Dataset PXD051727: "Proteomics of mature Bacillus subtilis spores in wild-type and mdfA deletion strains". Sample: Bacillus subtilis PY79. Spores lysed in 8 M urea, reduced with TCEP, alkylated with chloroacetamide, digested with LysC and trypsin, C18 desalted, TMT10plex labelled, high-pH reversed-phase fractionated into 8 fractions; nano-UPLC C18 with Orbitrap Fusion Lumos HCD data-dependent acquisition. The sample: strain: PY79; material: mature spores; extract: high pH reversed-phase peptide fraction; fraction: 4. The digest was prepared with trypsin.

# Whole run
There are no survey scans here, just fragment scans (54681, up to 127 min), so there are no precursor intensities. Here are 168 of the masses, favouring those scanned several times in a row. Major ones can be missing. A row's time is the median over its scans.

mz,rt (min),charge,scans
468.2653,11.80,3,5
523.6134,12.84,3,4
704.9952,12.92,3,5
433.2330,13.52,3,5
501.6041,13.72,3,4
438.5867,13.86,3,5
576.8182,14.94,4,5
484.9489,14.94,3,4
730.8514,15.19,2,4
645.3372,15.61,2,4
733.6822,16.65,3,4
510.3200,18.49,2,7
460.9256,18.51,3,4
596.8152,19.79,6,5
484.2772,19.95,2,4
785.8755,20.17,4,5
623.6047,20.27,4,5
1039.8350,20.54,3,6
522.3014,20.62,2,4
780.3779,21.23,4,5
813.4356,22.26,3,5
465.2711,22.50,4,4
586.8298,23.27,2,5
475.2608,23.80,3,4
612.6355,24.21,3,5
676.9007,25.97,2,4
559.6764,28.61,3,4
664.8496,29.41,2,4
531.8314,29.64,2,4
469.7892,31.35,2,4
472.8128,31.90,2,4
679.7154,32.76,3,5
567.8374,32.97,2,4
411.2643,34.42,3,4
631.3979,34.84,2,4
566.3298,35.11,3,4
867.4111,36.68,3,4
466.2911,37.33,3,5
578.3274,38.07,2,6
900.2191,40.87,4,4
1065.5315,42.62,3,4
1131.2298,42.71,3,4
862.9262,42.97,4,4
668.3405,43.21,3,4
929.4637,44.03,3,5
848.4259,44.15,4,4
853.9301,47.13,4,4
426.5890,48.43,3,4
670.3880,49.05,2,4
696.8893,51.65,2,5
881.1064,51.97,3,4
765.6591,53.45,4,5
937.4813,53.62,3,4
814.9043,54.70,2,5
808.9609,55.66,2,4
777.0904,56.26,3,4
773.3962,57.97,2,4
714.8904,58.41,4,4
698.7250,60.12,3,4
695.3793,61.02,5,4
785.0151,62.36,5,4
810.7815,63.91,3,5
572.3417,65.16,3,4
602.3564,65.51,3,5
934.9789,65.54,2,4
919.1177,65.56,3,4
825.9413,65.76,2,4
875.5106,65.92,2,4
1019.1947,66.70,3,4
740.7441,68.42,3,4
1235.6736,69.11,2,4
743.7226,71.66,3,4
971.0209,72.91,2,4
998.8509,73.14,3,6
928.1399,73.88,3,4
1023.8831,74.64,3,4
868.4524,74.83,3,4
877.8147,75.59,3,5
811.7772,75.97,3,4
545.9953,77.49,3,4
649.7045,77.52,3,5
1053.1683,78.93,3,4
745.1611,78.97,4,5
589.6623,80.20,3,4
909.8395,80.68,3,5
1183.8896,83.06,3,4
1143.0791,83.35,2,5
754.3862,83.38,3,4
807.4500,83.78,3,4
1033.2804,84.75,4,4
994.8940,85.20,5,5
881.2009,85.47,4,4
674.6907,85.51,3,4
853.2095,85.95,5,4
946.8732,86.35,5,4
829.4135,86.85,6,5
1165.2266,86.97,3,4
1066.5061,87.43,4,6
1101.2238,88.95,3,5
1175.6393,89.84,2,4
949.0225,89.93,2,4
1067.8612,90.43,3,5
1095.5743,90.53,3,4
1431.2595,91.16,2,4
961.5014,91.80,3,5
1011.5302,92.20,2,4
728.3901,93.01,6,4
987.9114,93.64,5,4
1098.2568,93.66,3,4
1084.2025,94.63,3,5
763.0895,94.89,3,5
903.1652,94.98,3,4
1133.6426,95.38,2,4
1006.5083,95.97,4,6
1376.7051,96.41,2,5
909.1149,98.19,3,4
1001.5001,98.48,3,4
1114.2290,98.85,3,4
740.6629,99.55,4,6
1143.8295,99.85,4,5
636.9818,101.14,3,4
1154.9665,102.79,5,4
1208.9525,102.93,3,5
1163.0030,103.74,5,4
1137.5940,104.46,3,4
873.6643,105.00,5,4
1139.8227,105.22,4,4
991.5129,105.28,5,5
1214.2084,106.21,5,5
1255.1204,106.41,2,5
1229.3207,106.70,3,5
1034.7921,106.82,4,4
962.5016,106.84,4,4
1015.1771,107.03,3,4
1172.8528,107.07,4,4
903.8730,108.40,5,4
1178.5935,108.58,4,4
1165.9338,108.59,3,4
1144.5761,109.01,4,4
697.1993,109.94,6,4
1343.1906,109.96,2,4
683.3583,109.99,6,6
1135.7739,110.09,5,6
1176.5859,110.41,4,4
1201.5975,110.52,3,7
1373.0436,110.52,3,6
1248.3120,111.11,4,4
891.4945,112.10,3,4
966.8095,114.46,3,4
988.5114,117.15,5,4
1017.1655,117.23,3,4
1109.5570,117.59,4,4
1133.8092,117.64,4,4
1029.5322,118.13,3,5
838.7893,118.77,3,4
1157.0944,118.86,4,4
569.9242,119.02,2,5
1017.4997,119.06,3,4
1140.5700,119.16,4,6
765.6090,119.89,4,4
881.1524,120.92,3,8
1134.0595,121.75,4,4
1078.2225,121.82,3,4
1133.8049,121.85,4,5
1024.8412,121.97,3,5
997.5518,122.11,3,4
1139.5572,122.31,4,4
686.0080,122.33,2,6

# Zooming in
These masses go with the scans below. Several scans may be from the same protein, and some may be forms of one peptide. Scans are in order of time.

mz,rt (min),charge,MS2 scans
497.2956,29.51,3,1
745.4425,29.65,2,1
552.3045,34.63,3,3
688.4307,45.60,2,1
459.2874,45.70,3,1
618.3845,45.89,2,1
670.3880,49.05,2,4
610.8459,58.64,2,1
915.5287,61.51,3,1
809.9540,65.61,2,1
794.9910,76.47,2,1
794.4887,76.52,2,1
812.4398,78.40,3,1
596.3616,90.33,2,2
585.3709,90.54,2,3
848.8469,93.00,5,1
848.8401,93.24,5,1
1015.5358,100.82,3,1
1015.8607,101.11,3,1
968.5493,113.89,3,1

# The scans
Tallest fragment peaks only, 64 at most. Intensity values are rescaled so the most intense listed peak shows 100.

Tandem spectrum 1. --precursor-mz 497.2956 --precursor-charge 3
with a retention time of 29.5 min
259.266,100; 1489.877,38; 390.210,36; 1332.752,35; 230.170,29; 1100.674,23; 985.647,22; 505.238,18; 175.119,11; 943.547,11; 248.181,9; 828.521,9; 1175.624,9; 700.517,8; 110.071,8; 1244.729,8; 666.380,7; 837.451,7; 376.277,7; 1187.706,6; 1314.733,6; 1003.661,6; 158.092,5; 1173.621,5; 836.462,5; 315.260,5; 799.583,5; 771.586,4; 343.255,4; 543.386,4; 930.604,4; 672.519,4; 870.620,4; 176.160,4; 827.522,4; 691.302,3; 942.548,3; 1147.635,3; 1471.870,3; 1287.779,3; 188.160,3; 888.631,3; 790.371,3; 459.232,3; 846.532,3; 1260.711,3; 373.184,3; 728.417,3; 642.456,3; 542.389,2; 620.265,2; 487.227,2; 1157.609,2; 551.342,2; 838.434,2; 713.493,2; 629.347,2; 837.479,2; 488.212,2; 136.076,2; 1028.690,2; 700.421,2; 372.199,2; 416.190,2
Peak annotations: 175.119: y1, 390.210: y4, 505.238: y5, 620.265: y6, 691.302: y7, 790.371: y8, 1147.635: y9, 343.255: b1, 700.517: b2, 799.583: b3, 870.620: b4, 985.647: b5, 1100.674: b6, 1187.706: b7, 1244.729: b8, 158.092: y1-NH3, 372.199: y4-H2O, 373.184: y4-NH3, 487.227: y5-H2O, 488.212: y5-NH3, 315.260: a1, 672.519: a2, 771.586: a3, 1489.877: precursor, 230.170: tag ion
Peptide candidates:
1) (+229.16)-LK(+229.16)VADN(+0.98)SGAR (prob. 0.99)

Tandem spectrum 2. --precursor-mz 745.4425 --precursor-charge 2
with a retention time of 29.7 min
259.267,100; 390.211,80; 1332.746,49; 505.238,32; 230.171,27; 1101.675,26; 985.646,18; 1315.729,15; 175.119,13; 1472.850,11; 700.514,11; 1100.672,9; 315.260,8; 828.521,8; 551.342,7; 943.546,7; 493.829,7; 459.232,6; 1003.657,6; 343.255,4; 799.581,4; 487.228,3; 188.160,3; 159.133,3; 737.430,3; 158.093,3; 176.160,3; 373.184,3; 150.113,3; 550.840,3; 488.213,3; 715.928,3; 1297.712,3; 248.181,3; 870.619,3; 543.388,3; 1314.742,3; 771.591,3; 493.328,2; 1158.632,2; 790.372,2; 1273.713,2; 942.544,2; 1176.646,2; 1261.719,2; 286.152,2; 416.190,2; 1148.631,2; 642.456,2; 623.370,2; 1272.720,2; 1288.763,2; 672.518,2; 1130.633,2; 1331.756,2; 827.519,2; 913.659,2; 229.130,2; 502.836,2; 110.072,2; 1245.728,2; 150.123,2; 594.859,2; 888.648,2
The same neutral mass as scan 1, at another charge and at about the same time. The peaks in common include scan 1's b3, b4, b5, b6, y1, y4, y5 and y8.
Peak annotations: 175.119: y1, 390.211: y4, 505.238: y5, 790.372: y8, 343.255: b1, 700.514: b2, 799.581: b3, 870.619: b4, 985.646: b5, 493.328: b5++, 1100.672: b6, 550.840: b6++, 158.093: y1-NH3, 229.130: y2-NH3, 286.152: y3-NH3, 373.184: y4-NH3, 487.228: y5-H2O, 488.213: y5-NH3, 315.260: a1, 672.518: a2, 771.591: a3, 230.171: tag ion
Peptide candidates:
1) (+229.16)-LK(+229.16)VADN(+0.98)SGAR (prob. 0.99)

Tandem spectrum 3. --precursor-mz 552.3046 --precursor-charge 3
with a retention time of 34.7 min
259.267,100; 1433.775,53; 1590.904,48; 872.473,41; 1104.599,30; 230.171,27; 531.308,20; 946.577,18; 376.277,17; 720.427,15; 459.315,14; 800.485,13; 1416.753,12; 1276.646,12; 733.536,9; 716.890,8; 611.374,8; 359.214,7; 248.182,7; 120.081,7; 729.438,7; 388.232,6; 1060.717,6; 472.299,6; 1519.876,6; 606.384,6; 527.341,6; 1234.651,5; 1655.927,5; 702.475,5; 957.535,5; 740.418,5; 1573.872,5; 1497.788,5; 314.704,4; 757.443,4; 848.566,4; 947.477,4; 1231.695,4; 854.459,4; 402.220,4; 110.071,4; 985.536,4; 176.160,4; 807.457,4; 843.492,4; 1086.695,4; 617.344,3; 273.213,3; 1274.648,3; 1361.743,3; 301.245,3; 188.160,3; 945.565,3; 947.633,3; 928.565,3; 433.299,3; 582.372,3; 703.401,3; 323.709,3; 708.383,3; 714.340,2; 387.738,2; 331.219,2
Peak annotations: 376.277: y1, 359.214: b1, 472.299: b2, 314.704: b3++, 757.443: b4, 985.536: b6, 459.315: y2-CH4SO, 606.384: y3-CH4SO, 720.427: y4-CH4SO, 611.374: b3-NH3, 740.418: b4-NH3, 854.459: b5-NH3, 331.219: a1, 957.535: a6, 120.081: immonium F, 230.171: tag ion
Peptide candidates:
1) (+229.16)-ELRENNFM(+15.99)K(+229.16) (prob. 0.90)

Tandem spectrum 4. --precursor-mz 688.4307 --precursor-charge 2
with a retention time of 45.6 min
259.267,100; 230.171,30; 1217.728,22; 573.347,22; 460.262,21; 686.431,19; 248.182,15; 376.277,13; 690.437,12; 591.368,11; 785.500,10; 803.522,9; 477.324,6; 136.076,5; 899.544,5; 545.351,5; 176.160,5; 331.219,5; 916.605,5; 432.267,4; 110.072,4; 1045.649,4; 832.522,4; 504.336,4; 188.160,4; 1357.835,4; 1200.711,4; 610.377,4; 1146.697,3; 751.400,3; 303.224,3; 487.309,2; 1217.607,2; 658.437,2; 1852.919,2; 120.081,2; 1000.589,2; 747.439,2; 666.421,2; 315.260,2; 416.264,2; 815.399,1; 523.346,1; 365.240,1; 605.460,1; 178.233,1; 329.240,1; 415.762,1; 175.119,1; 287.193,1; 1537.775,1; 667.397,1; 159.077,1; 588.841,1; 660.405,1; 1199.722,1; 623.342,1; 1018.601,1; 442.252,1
Peak annotations: 376.277: y1, 477.324: y2, 591.368: y3, 690.437: y4, 803.522: y5, 916.605: y6, 1045.649: y7, 331.219: b1, 460.262: b2, 573.347: b3, 686.431: b4, 785.500: b5, 899.544: b6, 1000.589: b7, 442.252: b2-H2O, 303.224: a1, 432.267: a2, 545.351: a3, 658.437: a4, 230.171: tag ion
Peptide candidates:
1) (+229.16)-TEIIVNTK(+229.16) (prob. 0.99)

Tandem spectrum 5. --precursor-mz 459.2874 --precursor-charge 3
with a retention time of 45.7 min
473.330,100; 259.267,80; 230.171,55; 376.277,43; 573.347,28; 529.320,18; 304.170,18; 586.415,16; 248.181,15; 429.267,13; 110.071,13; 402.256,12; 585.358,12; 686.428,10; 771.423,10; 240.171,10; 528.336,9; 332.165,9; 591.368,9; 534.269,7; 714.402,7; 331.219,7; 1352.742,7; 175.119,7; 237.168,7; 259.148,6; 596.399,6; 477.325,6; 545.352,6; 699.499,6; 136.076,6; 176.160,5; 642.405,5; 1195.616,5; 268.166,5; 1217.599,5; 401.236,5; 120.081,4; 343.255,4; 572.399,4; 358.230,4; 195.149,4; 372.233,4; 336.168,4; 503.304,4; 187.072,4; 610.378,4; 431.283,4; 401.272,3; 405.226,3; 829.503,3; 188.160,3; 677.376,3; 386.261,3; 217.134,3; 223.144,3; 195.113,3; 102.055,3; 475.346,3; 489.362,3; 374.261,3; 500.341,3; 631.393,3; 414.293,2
Same neutral mass as scan 4, at another charge and at about the same time. Shared peaks include that scan's b1, b3, b4, y1, y2 and y3.
Peak annotations: 376.277: y1, 477.325: y2, 591.368: y3, 331.219: b1, 573.347: b3, 686.428: b4, 545.352: a3, 102.055: immonium E, 230.171: tag ion
Peptide candidates:
1) (+229.16)-TEIIVNTK(+229.16) (prob. 0.90)

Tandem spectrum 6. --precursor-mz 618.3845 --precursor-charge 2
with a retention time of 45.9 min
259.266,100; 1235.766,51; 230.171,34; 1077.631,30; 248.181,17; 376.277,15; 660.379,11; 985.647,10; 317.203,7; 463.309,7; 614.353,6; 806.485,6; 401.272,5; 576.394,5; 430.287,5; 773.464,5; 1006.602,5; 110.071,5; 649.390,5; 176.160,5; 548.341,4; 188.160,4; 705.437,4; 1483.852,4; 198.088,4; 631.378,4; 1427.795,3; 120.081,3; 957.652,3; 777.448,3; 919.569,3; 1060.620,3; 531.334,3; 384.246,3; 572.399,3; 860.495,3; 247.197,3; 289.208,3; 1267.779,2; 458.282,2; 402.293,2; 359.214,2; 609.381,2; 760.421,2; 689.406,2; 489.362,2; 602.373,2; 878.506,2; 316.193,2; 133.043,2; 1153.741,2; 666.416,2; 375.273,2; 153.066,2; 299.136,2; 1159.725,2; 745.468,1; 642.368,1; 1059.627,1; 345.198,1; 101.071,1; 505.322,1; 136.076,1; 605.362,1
Peak annotations: 376.277: y1, 463.309: y2, 576.394: y3, 705.437: y4, 806.485: y5, 919.569: y6, 317.203: b1, 430.287: b2, 531.334: b3, 660.379: b4, 773.464: b5, 860.495: b6, 642.368: b4-H2O, 289.208: a1, 402.293: a2, 745.468: a5, 609.381: precursor-H2O++, 1235.766: precursor, 230.171: tag ion
Peptide candidates:
1) (+229.16)-SLTELSK(+229.16) (prob. 0.99)

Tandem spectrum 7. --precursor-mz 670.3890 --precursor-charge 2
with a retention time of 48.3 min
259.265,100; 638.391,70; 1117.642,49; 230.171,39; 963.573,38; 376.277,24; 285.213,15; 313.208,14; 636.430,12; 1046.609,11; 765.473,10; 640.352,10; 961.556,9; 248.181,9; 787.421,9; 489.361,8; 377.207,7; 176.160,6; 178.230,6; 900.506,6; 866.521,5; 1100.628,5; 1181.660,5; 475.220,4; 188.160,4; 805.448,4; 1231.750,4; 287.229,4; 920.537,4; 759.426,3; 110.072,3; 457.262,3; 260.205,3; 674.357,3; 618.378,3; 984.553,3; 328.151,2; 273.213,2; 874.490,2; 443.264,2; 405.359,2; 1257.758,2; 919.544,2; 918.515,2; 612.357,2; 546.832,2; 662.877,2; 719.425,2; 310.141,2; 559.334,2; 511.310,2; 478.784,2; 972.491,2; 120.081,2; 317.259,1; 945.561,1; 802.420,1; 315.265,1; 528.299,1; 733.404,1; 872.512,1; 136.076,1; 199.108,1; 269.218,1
Peak annotations: 376.277: y1, 489.361: y2, 636.430: y3, 765.473: y4, 866.521: y5, 963.573: y6, 377.207: b1, 945.561: y6-H2O, 511.310: b3-CH4SO, 640.352: b4-CH4SO, 787.421: b5-CH4SO, 900.506: b6-CH4SO, 638.391: precursor-CH4SO++, 120.081: immonium F, 230.171: tag ion
Peptide candidates:
1) (+229.16)-M(+15.99)PTEFIK(+229.16) (prob. 0.99)

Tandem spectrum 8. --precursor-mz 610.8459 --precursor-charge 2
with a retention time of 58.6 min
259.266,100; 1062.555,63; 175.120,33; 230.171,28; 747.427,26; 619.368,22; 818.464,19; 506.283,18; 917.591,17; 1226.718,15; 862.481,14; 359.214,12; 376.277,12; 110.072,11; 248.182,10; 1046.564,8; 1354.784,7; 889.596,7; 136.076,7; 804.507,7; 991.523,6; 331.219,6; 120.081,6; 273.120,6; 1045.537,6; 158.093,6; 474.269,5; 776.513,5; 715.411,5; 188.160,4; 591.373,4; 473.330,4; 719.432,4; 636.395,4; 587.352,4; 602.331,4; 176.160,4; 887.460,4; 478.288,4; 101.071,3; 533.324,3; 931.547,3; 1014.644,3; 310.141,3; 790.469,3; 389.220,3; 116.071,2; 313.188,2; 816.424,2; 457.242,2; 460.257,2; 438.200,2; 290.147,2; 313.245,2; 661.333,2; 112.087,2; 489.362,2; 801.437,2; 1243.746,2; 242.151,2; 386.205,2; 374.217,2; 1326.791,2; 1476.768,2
Peak annotations: 175.120: y1, 290.147: y2, 474.269: y4, 602.331: y5, 715.411: y6, 862.481: y7, 359.214: b1, 506.283: b2, 619.368: b3, 747.427: b4, 818.464: b5, 931.547: b6, 158.093: y1-NH3, 273.120: y2-NH3, 386.205: y3-NH3, 457.242: y4-NH3, 801.437: b5-NH3, 331.219: a1, 478.288: a2, 591.373: a3, 719.432: a4, 790.469: a5, 313.188: internal LQA, 389.220: internal FLQ, 460.257: internal FLQA, 101.071: immonium Q, 112.087: immonium R-NH3, 120.081: immonium F, 230.171: tag ion
Peptide candidates:
1) (+229.16)-EFLQAIDR (prob. 0.99)

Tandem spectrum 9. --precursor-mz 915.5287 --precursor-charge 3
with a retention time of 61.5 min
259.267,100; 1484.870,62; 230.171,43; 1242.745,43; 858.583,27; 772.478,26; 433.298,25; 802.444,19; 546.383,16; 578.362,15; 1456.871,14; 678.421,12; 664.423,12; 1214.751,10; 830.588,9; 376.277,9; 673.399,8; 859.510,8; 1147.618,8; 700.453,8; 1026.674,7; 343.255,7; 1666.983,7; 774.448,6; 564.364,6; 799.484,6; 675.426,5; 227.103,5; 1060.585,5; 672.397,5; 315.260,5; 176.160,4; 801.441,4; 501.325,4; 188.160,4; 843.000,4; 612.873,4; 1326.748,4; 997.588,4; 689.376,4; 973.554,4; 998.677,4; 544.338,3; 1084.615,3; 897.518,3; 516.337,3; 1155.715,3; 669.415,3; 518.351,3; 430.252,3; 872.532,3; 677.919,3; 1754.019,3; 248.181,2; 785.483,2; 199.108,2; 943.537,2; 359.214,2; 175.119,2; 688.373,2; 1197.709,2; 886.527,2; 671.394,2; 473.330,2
Peak annotations: 376.277: y1, 433.298: y2, 546.383: y3, 675.426: y4, 772.478: y5, 859.510: y6, 973.554: y7, 1060.585: y8, 1147.618: y9, 801.441: y19+++, 343.255: b1, 501.325: b3, 858.583: b4, 1026.674: b6, 1155.715: b7, 578.362: b7++, 1242.745: b8, 678.421: b9++, 1484.870: b10, 799.484: b11++, 843.000: b12++, 943.537: b14++, 612.873: b8-H2O++, 669.415: b9-H2O++, 1666.983: b12-H2O, 1754.019: b13-H2O, 315.260: a1, 473.330: a3, 830.588: a4, 998.677: a6, 1214.751: a8, 199.108: internal PE-CO, 227.103: internal PE, 516.337: internal SAK(+229.16), 230.171: tag ion
Peptide candidates:
1) (+229.16)-LSAK(+229.16)PAESIEISSNSPEIGK(+229.16) (prob. 0.99)

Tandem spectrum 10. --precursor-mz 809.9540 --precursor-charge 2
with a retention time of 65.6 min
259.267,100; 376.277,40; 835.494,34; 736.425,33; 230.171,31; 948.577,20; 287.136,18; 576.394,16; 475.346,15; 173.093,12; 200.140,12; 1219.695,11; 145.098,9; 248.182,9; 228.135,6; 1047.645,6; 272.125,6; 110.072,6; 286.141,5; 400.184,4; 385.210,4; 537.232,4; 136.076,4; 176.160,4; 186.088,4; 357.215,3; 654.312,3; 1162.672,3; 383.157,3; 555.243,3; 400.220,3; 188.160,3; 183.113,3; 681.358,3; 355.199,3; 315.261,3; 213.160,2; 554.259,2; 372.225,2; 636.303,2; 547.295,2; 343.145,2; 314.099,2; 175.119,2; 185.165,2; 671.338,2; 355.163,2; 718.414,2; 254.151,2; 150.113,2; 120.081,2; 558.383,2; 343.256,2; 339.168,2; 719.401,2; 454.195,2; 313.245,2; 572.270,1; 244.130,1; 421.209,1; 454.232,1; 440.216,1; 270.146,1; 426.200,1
Peak annotations: 376.277: y1, 475.346: y2, 576.394: y3, 736.425: y4, 835.494: y5, 948.577: y6, 1047.645: y7, 1162.672: y8, 1219.695: y9, 173.093: b2, 287.136: b3, 400.220: b4, 572.270: b6, 671.338: b7, 558.383: y3-H2O, 718.414: y4-H2O, 719.401: y4-NH3, 440.216: b5-NH3, 554.259: b6-H2O, 555.243: b6-NH3, 654.312: b7-NH3, 145.098: a2, 372.225: a4, 185.165: internal VI-CO, 186.088: internal AN, 200.140: internal NI-CO, 213.160: internal VI, 228.135: internal NI, 272.125: internal GDV, 286.141: internal IGD, 385.210: internal IGDV, 400.184: internal NIGD, 230.171: tag ion
Peptide candidates:
1) TANIGDVIVC(+57.02)TVK(+229.16) (prob. 0.99)

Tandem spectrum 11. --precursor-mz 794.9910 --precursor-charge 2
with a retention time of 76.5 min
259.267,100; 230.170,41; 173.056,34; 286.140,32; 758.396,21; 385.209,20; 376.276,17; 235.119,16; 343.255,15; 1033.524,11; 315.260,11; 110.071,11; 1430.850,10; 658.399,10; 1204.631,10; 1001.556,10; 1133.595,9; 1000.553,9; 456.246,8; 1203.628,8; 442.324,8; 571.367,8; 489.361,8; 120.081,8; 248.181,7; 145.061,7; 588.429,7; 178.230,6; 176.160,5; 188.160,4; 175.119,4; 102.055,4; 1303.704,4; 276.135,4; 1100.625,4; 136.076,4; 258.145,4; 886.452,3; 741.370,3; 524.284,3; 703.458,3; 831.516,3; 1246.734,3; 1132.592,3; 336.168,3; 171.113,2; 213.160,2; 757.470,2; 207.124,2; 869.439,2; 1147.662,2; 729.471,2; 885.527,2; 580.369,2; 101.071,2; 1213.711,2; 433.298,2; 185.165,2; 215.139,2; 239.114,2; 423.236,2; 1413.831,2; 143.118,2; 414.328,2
Peak annotations: 376.276: y1, 489.361: y2, 588.429: y3, 703.458: y4, 831.516: y5, 343.255: b1, 442.324: b2, 571.367: b3, 658.399: b4, 757.470: b5, 885.527: b6, 1000.553: b7, 315.260: a1, 414.328: a2, 729.471: a5, 101.071: immonium Q, 102.055: immonium E, 230.170: tag ion, 1001.556: b7 M+1
Peptide candidates:
1) (+229.16)-LVESVQDVLK(+229.16) at M+1 (prob. 0.99)

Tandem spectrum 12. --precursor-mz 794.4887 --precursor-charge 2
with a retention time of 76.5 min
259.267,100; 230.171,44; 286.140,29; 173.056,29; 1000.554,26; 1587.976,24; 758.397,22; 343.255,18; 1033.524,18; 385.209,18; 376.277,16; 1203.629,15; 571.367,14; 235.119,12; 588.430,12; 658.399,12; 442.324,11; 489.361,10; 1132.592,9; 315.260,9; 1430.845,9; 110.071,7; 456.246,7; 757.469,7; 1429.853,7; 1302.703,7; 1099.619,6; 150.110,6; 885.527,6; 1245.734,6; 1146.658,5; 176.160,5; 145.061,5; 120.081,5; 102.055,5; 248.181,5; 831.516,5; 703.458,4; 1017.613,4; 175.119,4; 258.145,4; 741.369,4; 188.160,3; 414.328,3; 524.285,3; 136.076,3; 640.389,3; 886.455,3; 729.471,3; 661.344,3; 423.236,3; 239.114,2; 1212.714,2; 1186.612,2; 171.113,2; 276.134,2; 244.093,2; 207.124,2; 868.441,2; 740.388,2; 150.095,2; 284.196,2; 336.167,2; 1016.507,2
Peak annotations: 376.277: y1, 489.361: y2, 588.430: y3, 703.458: y4, 831.516: y5, 1017.613: y7, 1146.658: y8, 1245.734: y9, 343.255: b1, 442.324: b2, 571.367: b3, 658.399: b4, 757.469: b5, 885.527: b6, 1000.554: b7, 1099.619: b8, 1212.714: b9, 640.389: b4-H2O, 315.260: a1, 414.328: a2, 729.471: a5, 1587.976: precursor, 456.246: internal QDVL, 102.055: immonium E, 230.171: tag ion
Peptide candidates:
1) (+229.16)-LVESVQDVLK(+229.16) (prob. 0.99)

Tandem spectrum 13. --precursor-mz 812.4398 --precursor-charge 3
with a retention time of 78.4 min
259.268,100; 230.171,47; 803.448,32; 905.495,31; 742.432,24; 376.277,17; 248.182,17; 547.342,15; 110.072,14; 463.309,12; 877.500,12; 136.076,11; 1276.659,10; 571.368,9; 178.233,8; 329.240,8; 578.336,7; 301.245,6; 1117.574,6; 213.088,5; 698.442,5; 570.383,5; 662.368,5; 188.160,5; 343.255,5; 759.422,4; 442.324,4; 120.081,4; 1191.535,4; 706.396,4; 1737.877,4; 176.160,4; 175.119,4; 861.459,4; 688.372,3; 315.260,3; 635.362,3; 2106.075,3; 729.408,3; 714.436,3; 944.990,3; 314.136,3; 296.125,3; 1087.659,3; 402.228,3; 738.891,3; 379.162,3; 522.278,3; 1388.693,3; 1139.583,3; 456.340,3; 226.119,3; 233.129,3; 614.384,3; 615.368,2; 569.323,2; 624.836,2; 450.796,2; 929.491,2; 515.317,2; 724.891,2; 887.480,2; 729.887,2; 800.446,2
Peak annotations: 376.277: y1, 463.309: y2, 578.336: y3, 706.396: y4, 803.448: y5, 402.228: y5++, 515.317: y7++, 343.255: b1, 456.340: b2, 571.368: b3, 742.432: b5, 905.495: b6, 1117.574: b8, 887.480: b6-H2O, 1388.693: b11-H2O, 315.260: a1, 714.436: a5, 877.500: a6, 296.125: internal PDT-H2O, 314.136: internal PDT, 136.076: immonium Y, 230.171: tag ion
Peptide candidates:
1) (+229.16)-LLDGNYPDTTSLIPQDSK(+229.16) (prob. 0.99)

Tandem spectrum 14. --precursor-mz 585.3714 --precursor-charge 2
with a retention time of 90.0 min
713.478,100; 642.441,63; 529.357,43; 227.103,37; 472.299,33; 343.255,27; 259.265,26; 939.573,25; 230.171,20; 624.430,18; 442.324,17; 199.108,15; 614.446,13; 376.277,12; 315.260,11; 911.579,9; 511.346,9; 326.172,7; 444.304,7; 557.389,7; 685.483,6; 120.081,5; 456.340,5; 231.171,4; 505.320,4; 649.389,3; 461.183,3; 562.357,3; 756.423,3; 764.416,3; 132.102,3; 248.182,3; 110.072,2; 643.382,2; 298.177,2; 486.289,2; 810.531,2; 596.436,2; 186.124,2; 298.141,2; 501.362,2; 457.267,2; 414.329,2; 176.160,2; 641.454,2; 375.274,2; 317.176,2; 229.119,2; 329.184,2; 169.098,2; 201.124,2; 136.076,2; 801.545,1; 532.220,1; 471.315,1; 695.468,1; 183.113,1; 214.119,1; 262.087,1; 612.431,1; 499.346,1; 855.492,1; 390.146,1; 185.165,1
Peak annotations: 132.102: y1, 231.171: y2, 457.267: y4, 343.255: b1, 442.324: b2, 529.357: b3, 642.441: b4, 713.478: b5, 810.531: b6, 939.573: b7, 511.346: b3-H2O, 624.430: b4-H2O, 695.468: b5-H2O, 315.260: a1, 414.329: a2, 501.362: a3, 614.446: a4, 685.483: a5, 911.579: a7, 169.098: internal AP, 183.113: internal SL-H2O, 199.108: internal PE-CO, 201.124: internal SL, 227.103: internal PE, 229.119: internal EV, 298.141: internal APE, 326.172: internal PEV, 230.171: tag ion
Peptide candidates:
1) (+229.16)-IVSLAPEVI (prob. 0.99)

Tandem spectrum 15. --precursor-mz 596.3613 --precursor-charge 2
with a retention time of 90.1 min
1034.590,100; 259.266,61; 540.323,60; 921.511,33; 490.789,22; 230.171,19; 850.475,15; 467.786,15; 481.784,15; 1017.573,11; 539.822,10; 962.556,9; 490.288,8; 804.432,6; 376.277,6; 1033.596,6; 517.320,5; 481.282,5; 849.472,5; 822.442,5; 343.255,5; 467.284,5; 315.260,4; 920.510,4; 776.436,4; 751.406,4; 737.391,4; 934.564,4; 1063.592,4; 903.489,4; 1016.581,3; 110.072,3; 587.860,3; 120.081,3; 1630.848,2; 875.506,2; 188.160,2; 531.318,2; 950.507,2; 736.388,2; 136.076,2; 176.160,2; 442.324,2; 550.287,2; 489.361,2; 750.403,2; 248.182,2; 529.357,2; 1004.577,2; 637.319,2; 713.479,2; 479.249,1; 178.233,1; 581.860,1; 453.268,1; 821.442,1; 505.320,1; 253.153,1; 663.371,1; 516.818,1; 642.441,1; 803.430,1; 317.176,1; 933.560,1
Peak annotations: 479.249: y4, 550.287: y5, 663.371: y6, 750.403: y7, 849.472: y8, 343.255: b1, 442.324: b2, 529.357: b3, 642.441: b4, 713.479: b5, 315.260: a1, 230.171: tag ion
Peptide candidates:
1) (+229.16)-IVSLAPEVI and a sodium ion in place of a proton (+21.982 Da), position not fixed by the fragments (prob. 0.40)
2) something unlisted (prob. 0.60)

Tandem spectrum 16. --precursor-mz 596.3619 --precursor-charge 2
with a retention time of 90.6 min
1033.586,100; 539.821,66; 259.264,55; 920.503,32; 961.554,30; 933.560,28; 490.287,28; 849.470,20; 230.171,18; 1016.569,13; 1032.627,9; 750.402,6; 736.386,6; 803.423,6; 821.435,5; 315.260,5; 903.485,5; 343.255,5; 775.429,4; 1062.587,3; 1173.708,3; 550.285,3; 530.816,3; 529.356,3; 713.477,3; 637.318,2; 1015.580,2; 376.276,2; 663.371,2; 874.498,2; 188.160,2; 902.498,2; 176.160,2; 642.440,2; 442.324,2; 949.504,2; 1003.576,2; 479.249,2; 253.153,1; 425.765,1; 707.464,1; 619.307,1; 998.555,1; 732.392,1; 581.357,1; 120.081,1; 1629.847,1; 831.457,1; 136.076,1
Relative to scan 14, the neutral mass is about 21.98 Da heavier. The peaks in common include that scan's b1, b2, b3, b4 and b5. Moved by the same mass: that scan's b7 to 961.554, y4 to 479.249.
Peak annotations: 479.249: y4, 550.285: y5, 663.371: y6, 750.402: y7, 849.470: y8, 343.255: b1, 442.324: b2, 529.356: b3, 642.440: b4, 713.477: b5, 961.554: b7, 732.392: y7-H2O, 831.457: y8-H2O, 315.260: a1, 933.560: a7, 230.171: tag ion
Peptide candidates:
1) (+229.16)-IVSLAPEVI with a sodium ion in place of a proton (+21.982 Da); the site is not settled (prob. 0.90)

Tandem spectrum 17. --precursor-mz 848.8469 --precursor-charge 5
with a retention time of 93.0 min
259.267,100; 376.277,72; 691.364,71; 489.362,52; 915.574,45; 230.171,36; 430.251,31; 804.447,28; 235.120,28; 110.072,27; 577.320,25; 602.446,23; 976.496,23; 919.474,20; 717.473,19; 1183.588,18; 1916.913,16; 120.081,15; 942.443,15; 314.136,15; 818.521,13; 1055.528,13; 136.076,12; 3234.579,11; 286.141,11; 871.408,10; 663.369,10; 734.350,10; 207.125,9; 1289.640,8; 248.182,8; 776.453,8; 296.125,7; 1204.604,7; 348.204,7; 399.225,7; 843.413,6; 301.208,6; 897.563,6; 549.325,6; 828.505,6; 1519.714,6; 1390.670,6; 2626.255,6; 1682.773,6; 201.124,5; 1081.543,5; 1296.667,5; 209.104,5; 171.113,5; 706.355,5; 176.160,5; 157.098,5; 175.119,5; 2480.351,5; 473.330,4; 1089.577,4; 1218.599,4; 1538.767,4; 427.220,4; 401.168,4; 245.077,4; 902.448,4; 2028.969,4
Peak annotations: 376.277: y1, 489.362: y2, 602.446: y3, 717.473: y4, 818.521: y5, 915.574: y6, 301.208: b1, 430.251: b2, 577.320: b3, 691.364: b4, 804.447: b5, 919.474: b6, 976.496: b7, 1089.577: b8, 1204.604: b9, 1390.670: b11, 1519.714: b12, 1682.773: b13, 2626.255: b21, 897.563: y6-H2O, 902.448: b6-NH3, 549.325: a3, 663.369: a4, 776.453: a5, 171.113: internal GL, 207.125: internal PH-CO, 209.104: internal HA, 235.120: internal PH, 245.077: internal DE, 286.141: internal LN(+0.98)G, 296.125: internal PTD-H2O, 314.136: internal PTD, 348.204: internal PHL, 399.225: internal LN(+0.98)GL, 401.168: internal N(+0.98)GLD, 427.220: internal IPTD, 734.350: internal PQIEEH, 110.072: immonium H, 120.081: immonium F, 136.076: immonium Y, 230.171: tag ion
Peptide candidates:
1) (+229.16)-AEFNLN(+0.98)GLDADEYPHLPQIEEHHAIQIPTDLLK(+229.16) (prob. 0.99)

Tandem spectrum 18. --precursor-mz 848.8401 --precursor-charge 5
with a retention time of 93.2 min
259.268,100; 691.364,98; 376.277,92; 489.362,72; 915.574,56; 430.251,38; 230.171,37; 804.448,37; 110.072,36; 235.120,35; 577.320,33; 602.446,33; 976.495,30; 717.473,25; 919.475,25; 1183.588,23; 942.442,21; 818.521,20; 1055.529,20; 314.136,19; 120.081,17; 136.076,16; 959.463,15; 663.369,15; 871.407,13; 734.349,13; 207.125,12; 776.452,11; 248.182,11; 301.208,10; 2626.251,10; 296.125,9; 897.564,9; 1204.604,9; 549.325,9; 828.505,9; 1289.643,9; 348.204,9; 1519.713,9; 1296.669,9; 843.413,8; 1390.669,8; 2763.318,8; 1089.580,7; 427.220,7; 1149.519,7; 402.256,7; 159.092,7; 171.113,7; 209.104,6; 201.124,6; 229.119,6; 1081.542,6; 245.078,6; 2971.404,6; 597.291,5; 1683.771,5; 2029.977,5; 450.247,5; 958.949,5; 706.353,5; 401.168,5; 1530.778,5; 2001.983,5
The same precursor as scan 17 and at about the same time. The peaks in common include that scan's b12, b21, y1, y2, y3, y4, y5 and y6.
Peak annotations: 376.277: y1, 489.362: y2, 602.446: y3, 717.473: y4, 818.521: y5, 915.574: y6, 301.208: b1, 430.251: b2, 577.320: b3, 691.364: b4, 804.448: b5, 919.475: b6, 976.495: b7, 1089.580: b8, 1204.604: b9, 1390.669: b11, 1519.713: b12, 958.949: b15++, 2029.977: b16, 2626.251: b21, 2763.318: b22, 2971.404: b24, 897.564: y6-H2O, 959.463: b7-NH3, 402.256: a2, 549.325: a3, 663.369: a4, 776.452: a5, 2001.983: a16, 171.113: internal GL, 201.124: internal LN(+0.98)-CO, 207.125: internal PH-CO, 209.104: internal HA, 229.119: internal LN(+0.98), 235.120: internal PH, 245.078: internal DE, 296.125: internal PTD-H2O, 314.136: internal PTD, 348.204: internal PHL, 401.168: internal N(+0.98)GLD, 427.220: internal IPTD, 450.247: internal HAIQ, 597.291: internal PQIEE, 734.349: internal PQIEEH, 110.072: immonium H, 120.081: immonium F, 136.076: immonium Y, 230.171: tag ion
Peptide candidates:
1) (+229.16)-AEFNLN(+0.98)GLDADEYPHLPQIEEHHAIQIPTDLLK(+229.16) (prob. 0.99)

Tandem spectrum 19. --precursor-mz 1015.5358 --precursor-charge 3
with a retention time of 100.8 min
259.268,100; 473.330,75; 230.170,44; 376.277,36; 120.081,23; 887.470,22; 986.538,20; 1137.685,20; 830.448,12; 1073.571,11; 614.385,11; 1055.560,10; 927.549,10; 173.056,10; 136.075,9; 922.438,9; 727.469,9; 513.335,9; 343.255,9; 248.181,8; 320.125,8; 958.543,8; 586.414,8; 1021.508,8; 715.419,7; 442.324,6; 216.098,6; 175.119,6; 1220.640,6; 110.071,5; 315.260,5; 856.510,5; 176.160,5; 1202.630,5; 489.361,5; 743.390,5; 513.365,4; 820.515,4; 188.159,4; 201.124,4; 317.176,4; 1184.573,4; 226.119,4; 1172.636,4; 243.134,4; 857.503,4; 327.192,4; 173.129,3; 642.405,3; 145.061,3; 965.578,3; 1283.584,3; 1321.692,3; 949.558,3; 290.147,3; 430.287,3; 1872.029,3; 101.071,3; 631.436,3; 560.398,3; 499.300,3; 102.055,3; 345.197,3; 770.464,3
Peak annotations: 376.277: y1, 473.330: y2, 586.414: y3, 820.515: y5, 949.558: y6, 343.255: b1, 442.324: b2, 513.365: b3, 715.419: b5, 830.448: b6, 887.470: b7, 986.538: b8, 1073.571: b9, 1220.640: b10, 1321.692: b11, 1021.508: y17-NH3++, 1055.560: b9-H2O, 1202.630: b10-H2O, 315.260: a1, 958.543: a8, 145.061: internal GS, 173.056: internal DG, 173.129: internal IS-CO, 201.124: internal IS, 243.134: internal IE, 102.055: immonium E, 120.081: immonium F, 230.170: tag ion
Peptide candidates:
1) (+229.16)-IVASDDGVSFTGSDSDISIESFIPK(+229.16) (prob. 0.90)

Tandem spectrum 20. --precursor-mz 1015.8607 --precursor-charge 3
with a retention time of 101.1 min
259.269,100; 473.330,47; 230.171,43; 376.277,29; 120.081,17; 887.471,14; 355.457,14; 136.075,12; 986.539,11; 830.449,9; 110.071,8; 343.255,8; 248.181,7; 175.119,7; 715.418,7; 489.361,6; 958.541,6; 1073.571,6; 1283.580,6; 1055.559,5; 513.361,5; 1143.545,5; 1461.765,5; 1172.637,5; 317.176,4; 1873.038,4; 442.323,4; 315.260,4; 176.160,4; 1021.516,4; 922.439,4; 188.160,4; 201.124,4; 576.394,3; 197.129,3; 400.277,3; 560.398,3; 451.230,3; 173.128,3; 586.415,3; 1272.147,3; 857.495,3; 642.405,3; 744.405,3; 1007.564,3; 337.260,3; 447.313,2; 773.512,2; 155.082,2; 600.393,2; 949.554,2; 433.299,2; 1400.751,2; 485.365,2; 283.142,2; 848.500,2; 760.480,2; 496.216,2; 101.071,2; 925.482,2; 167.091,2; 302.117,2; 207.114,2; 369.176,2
Peak annotations: 376.277: y1, 473.330: y2, 586.415: y3, 949.554: y6, 343.255: b1, 442.323: b2, 513.361: b3, 600.393: b4, 715.418: b5, 830.449: b6, 887.471: b7, 986.539: b8, 1073.571: b9, 1021.516: y17-NH3++, 1055.559: b9-H2O, 315.260: a1, 485.365: a3, 958.541: a8, 120.081: immonium F, 230.171: tag ion
Peptide candidates:
1) (+229.16)-IVASDDGVSFTGSDSDISIESFIPK(+229.16) at M+1 (prob. 0.99)

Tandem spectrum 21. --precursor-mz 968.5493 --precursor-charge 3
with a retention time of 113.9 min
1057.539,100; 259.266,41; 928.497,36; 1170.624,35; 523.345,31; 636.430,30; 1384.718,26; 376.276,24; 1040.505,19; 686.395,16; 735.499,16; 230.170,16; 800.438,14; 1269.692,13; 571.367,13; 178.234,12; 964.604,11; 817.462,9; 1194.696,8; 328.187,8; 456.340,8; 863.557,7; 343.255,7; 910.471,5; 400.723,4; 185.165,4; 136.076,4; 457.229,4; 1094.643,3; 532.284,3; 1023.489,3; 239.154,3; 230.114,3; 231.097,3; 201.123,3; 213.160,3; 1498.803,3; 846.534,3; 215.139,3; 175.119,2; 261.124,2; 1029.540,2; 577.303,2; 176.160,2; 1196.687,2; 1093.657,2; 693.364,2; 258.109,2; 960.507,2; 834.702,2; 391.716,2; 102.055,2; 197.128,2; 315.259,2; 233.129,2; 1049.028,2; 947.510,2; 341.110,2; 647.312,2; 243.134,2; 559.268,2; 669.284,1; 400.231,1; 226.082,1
Peak annotations: 376.276: y1, 523.345: y2, 636.430: y3, 735.499: y4, 863.557: y5, 964.604: y6, 1093.657: y7, 1194.696: y8, 343.255: b1, 456.340: b2, 571.367: b3, 686.395: b4, 800.438: b5, 928.497: b6, 1057.539: b7, 1170.624: b8, 1269.692: b9, 1384.718: b10, 846.534: y5-NH3, 1040.505: b7-NH3, 315.259: a1, 1029.540: a7, 185.165: internal LV-CO, 197.128: internal IT-H2O, 213.160: internal LV, 215.139: internal IT, 230.114: internal TQ, 231.097: internal TE, 243.134: internal EL, 258.109: internal QE, 328.187: internal LVD, 457.229: internal ELVD, 102.055: immonium E, 230.170: tag ion
Peptide candidates:
1) (+229.16)-ILDDNQELVDIVITETQVLFK(+229.16) (prob. 0.99)

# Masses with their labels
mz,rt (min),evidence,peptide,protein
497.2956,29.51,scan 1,(+229.16)-LK(+229.16)VADN(+0.98)SGAR,rplN
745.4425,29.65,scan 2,(+229.16)-LK(+229.16)VADN(+0.98)SGAR,rplN
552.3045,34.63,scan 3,(+229.16)-ELRENNFM(+15.99)K(+229.16),rplN
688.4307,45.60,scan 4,(+229.16)-TEIIVNTK(+229.16),dnaN
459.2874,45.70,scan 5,(+229.16)-TEIIVNTK(+229.16),dnaN
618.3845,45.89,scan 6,(+229.16)-SLTELSK(+229.16),dnaN
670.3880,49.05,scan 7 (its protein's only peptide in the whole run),(+229.16)-M(+15.99)PTEFIK(+229.16),yphB (rests on one peptide)
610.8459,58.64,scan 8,(+229.16)-EFLQAIDR,dnaN
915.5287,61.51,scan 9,(+229.16)-LSAK(+229.16)PAESIEISSNSPEIGK(+229.16),dnaN
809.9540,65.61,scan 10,TANIGDVIVC(+57.02)TVK(+229.16),rplN
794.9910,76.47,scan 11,(+229.16)-LVESVQDVLK(+229.16) at M+1,dnaN
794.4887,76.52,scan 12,(+229.16)-LVESVQDVLK(+229.16),dnaN
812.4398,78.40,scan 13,(+229.16)-LLDGNYPDTTSLIPQDSK(+229.16),dnaN
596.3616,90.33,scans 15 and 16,(+229.16)-IVSLAPEVI + a sodium ion in place of a proton (+21.982 Da) (site open),rplN
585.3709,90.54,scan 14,(+229.16)-IVSLAPEVI,rplN
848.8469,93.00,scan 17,(+229.16)-AEFNLN(+0.98)GLDADEYPHLPQIEEHHAIQIPTDLLK(+229.16),dnaN
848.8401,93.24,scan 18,(+229.16)-AEFNLN(+0.98)GLDADEYPHLPQIEEHHAIQIPTDLLK(+229.16),dnaN
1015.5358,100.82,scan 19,(+229.16)-IVASDDGVSFTGSDSDISIESFIPK(+229.16),dnaN
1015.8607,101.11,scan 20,(+229.16)-IVASDDGVSFTGSDSDISIESFIPK(+229.16) at M+1,dnaN
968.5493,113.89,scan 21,(+229.16)-ILDDNQELVDIVITETQVLFK(+229.16),dnaN

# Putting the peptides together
- Scans 1, 2, 3, 10, 14 and 16: 4 peptides of Large ribosomal subunit protein uL14 (rplN, P12875). These scans cover residues 8-17, 32-44 and 105-122 of its 122 residues. Scan 15 may belong here too.
- Scans 4, 5, 6, 8, 9, 11, 12, 13, 17, 18, 19, 20 and 21: 9 peptides of Beta sliding clamp (dnaN, P05649). These scans cover residues 10-19, 35-59, 111-143, 207-234, 244-277 and 292-311 of its 378 residues.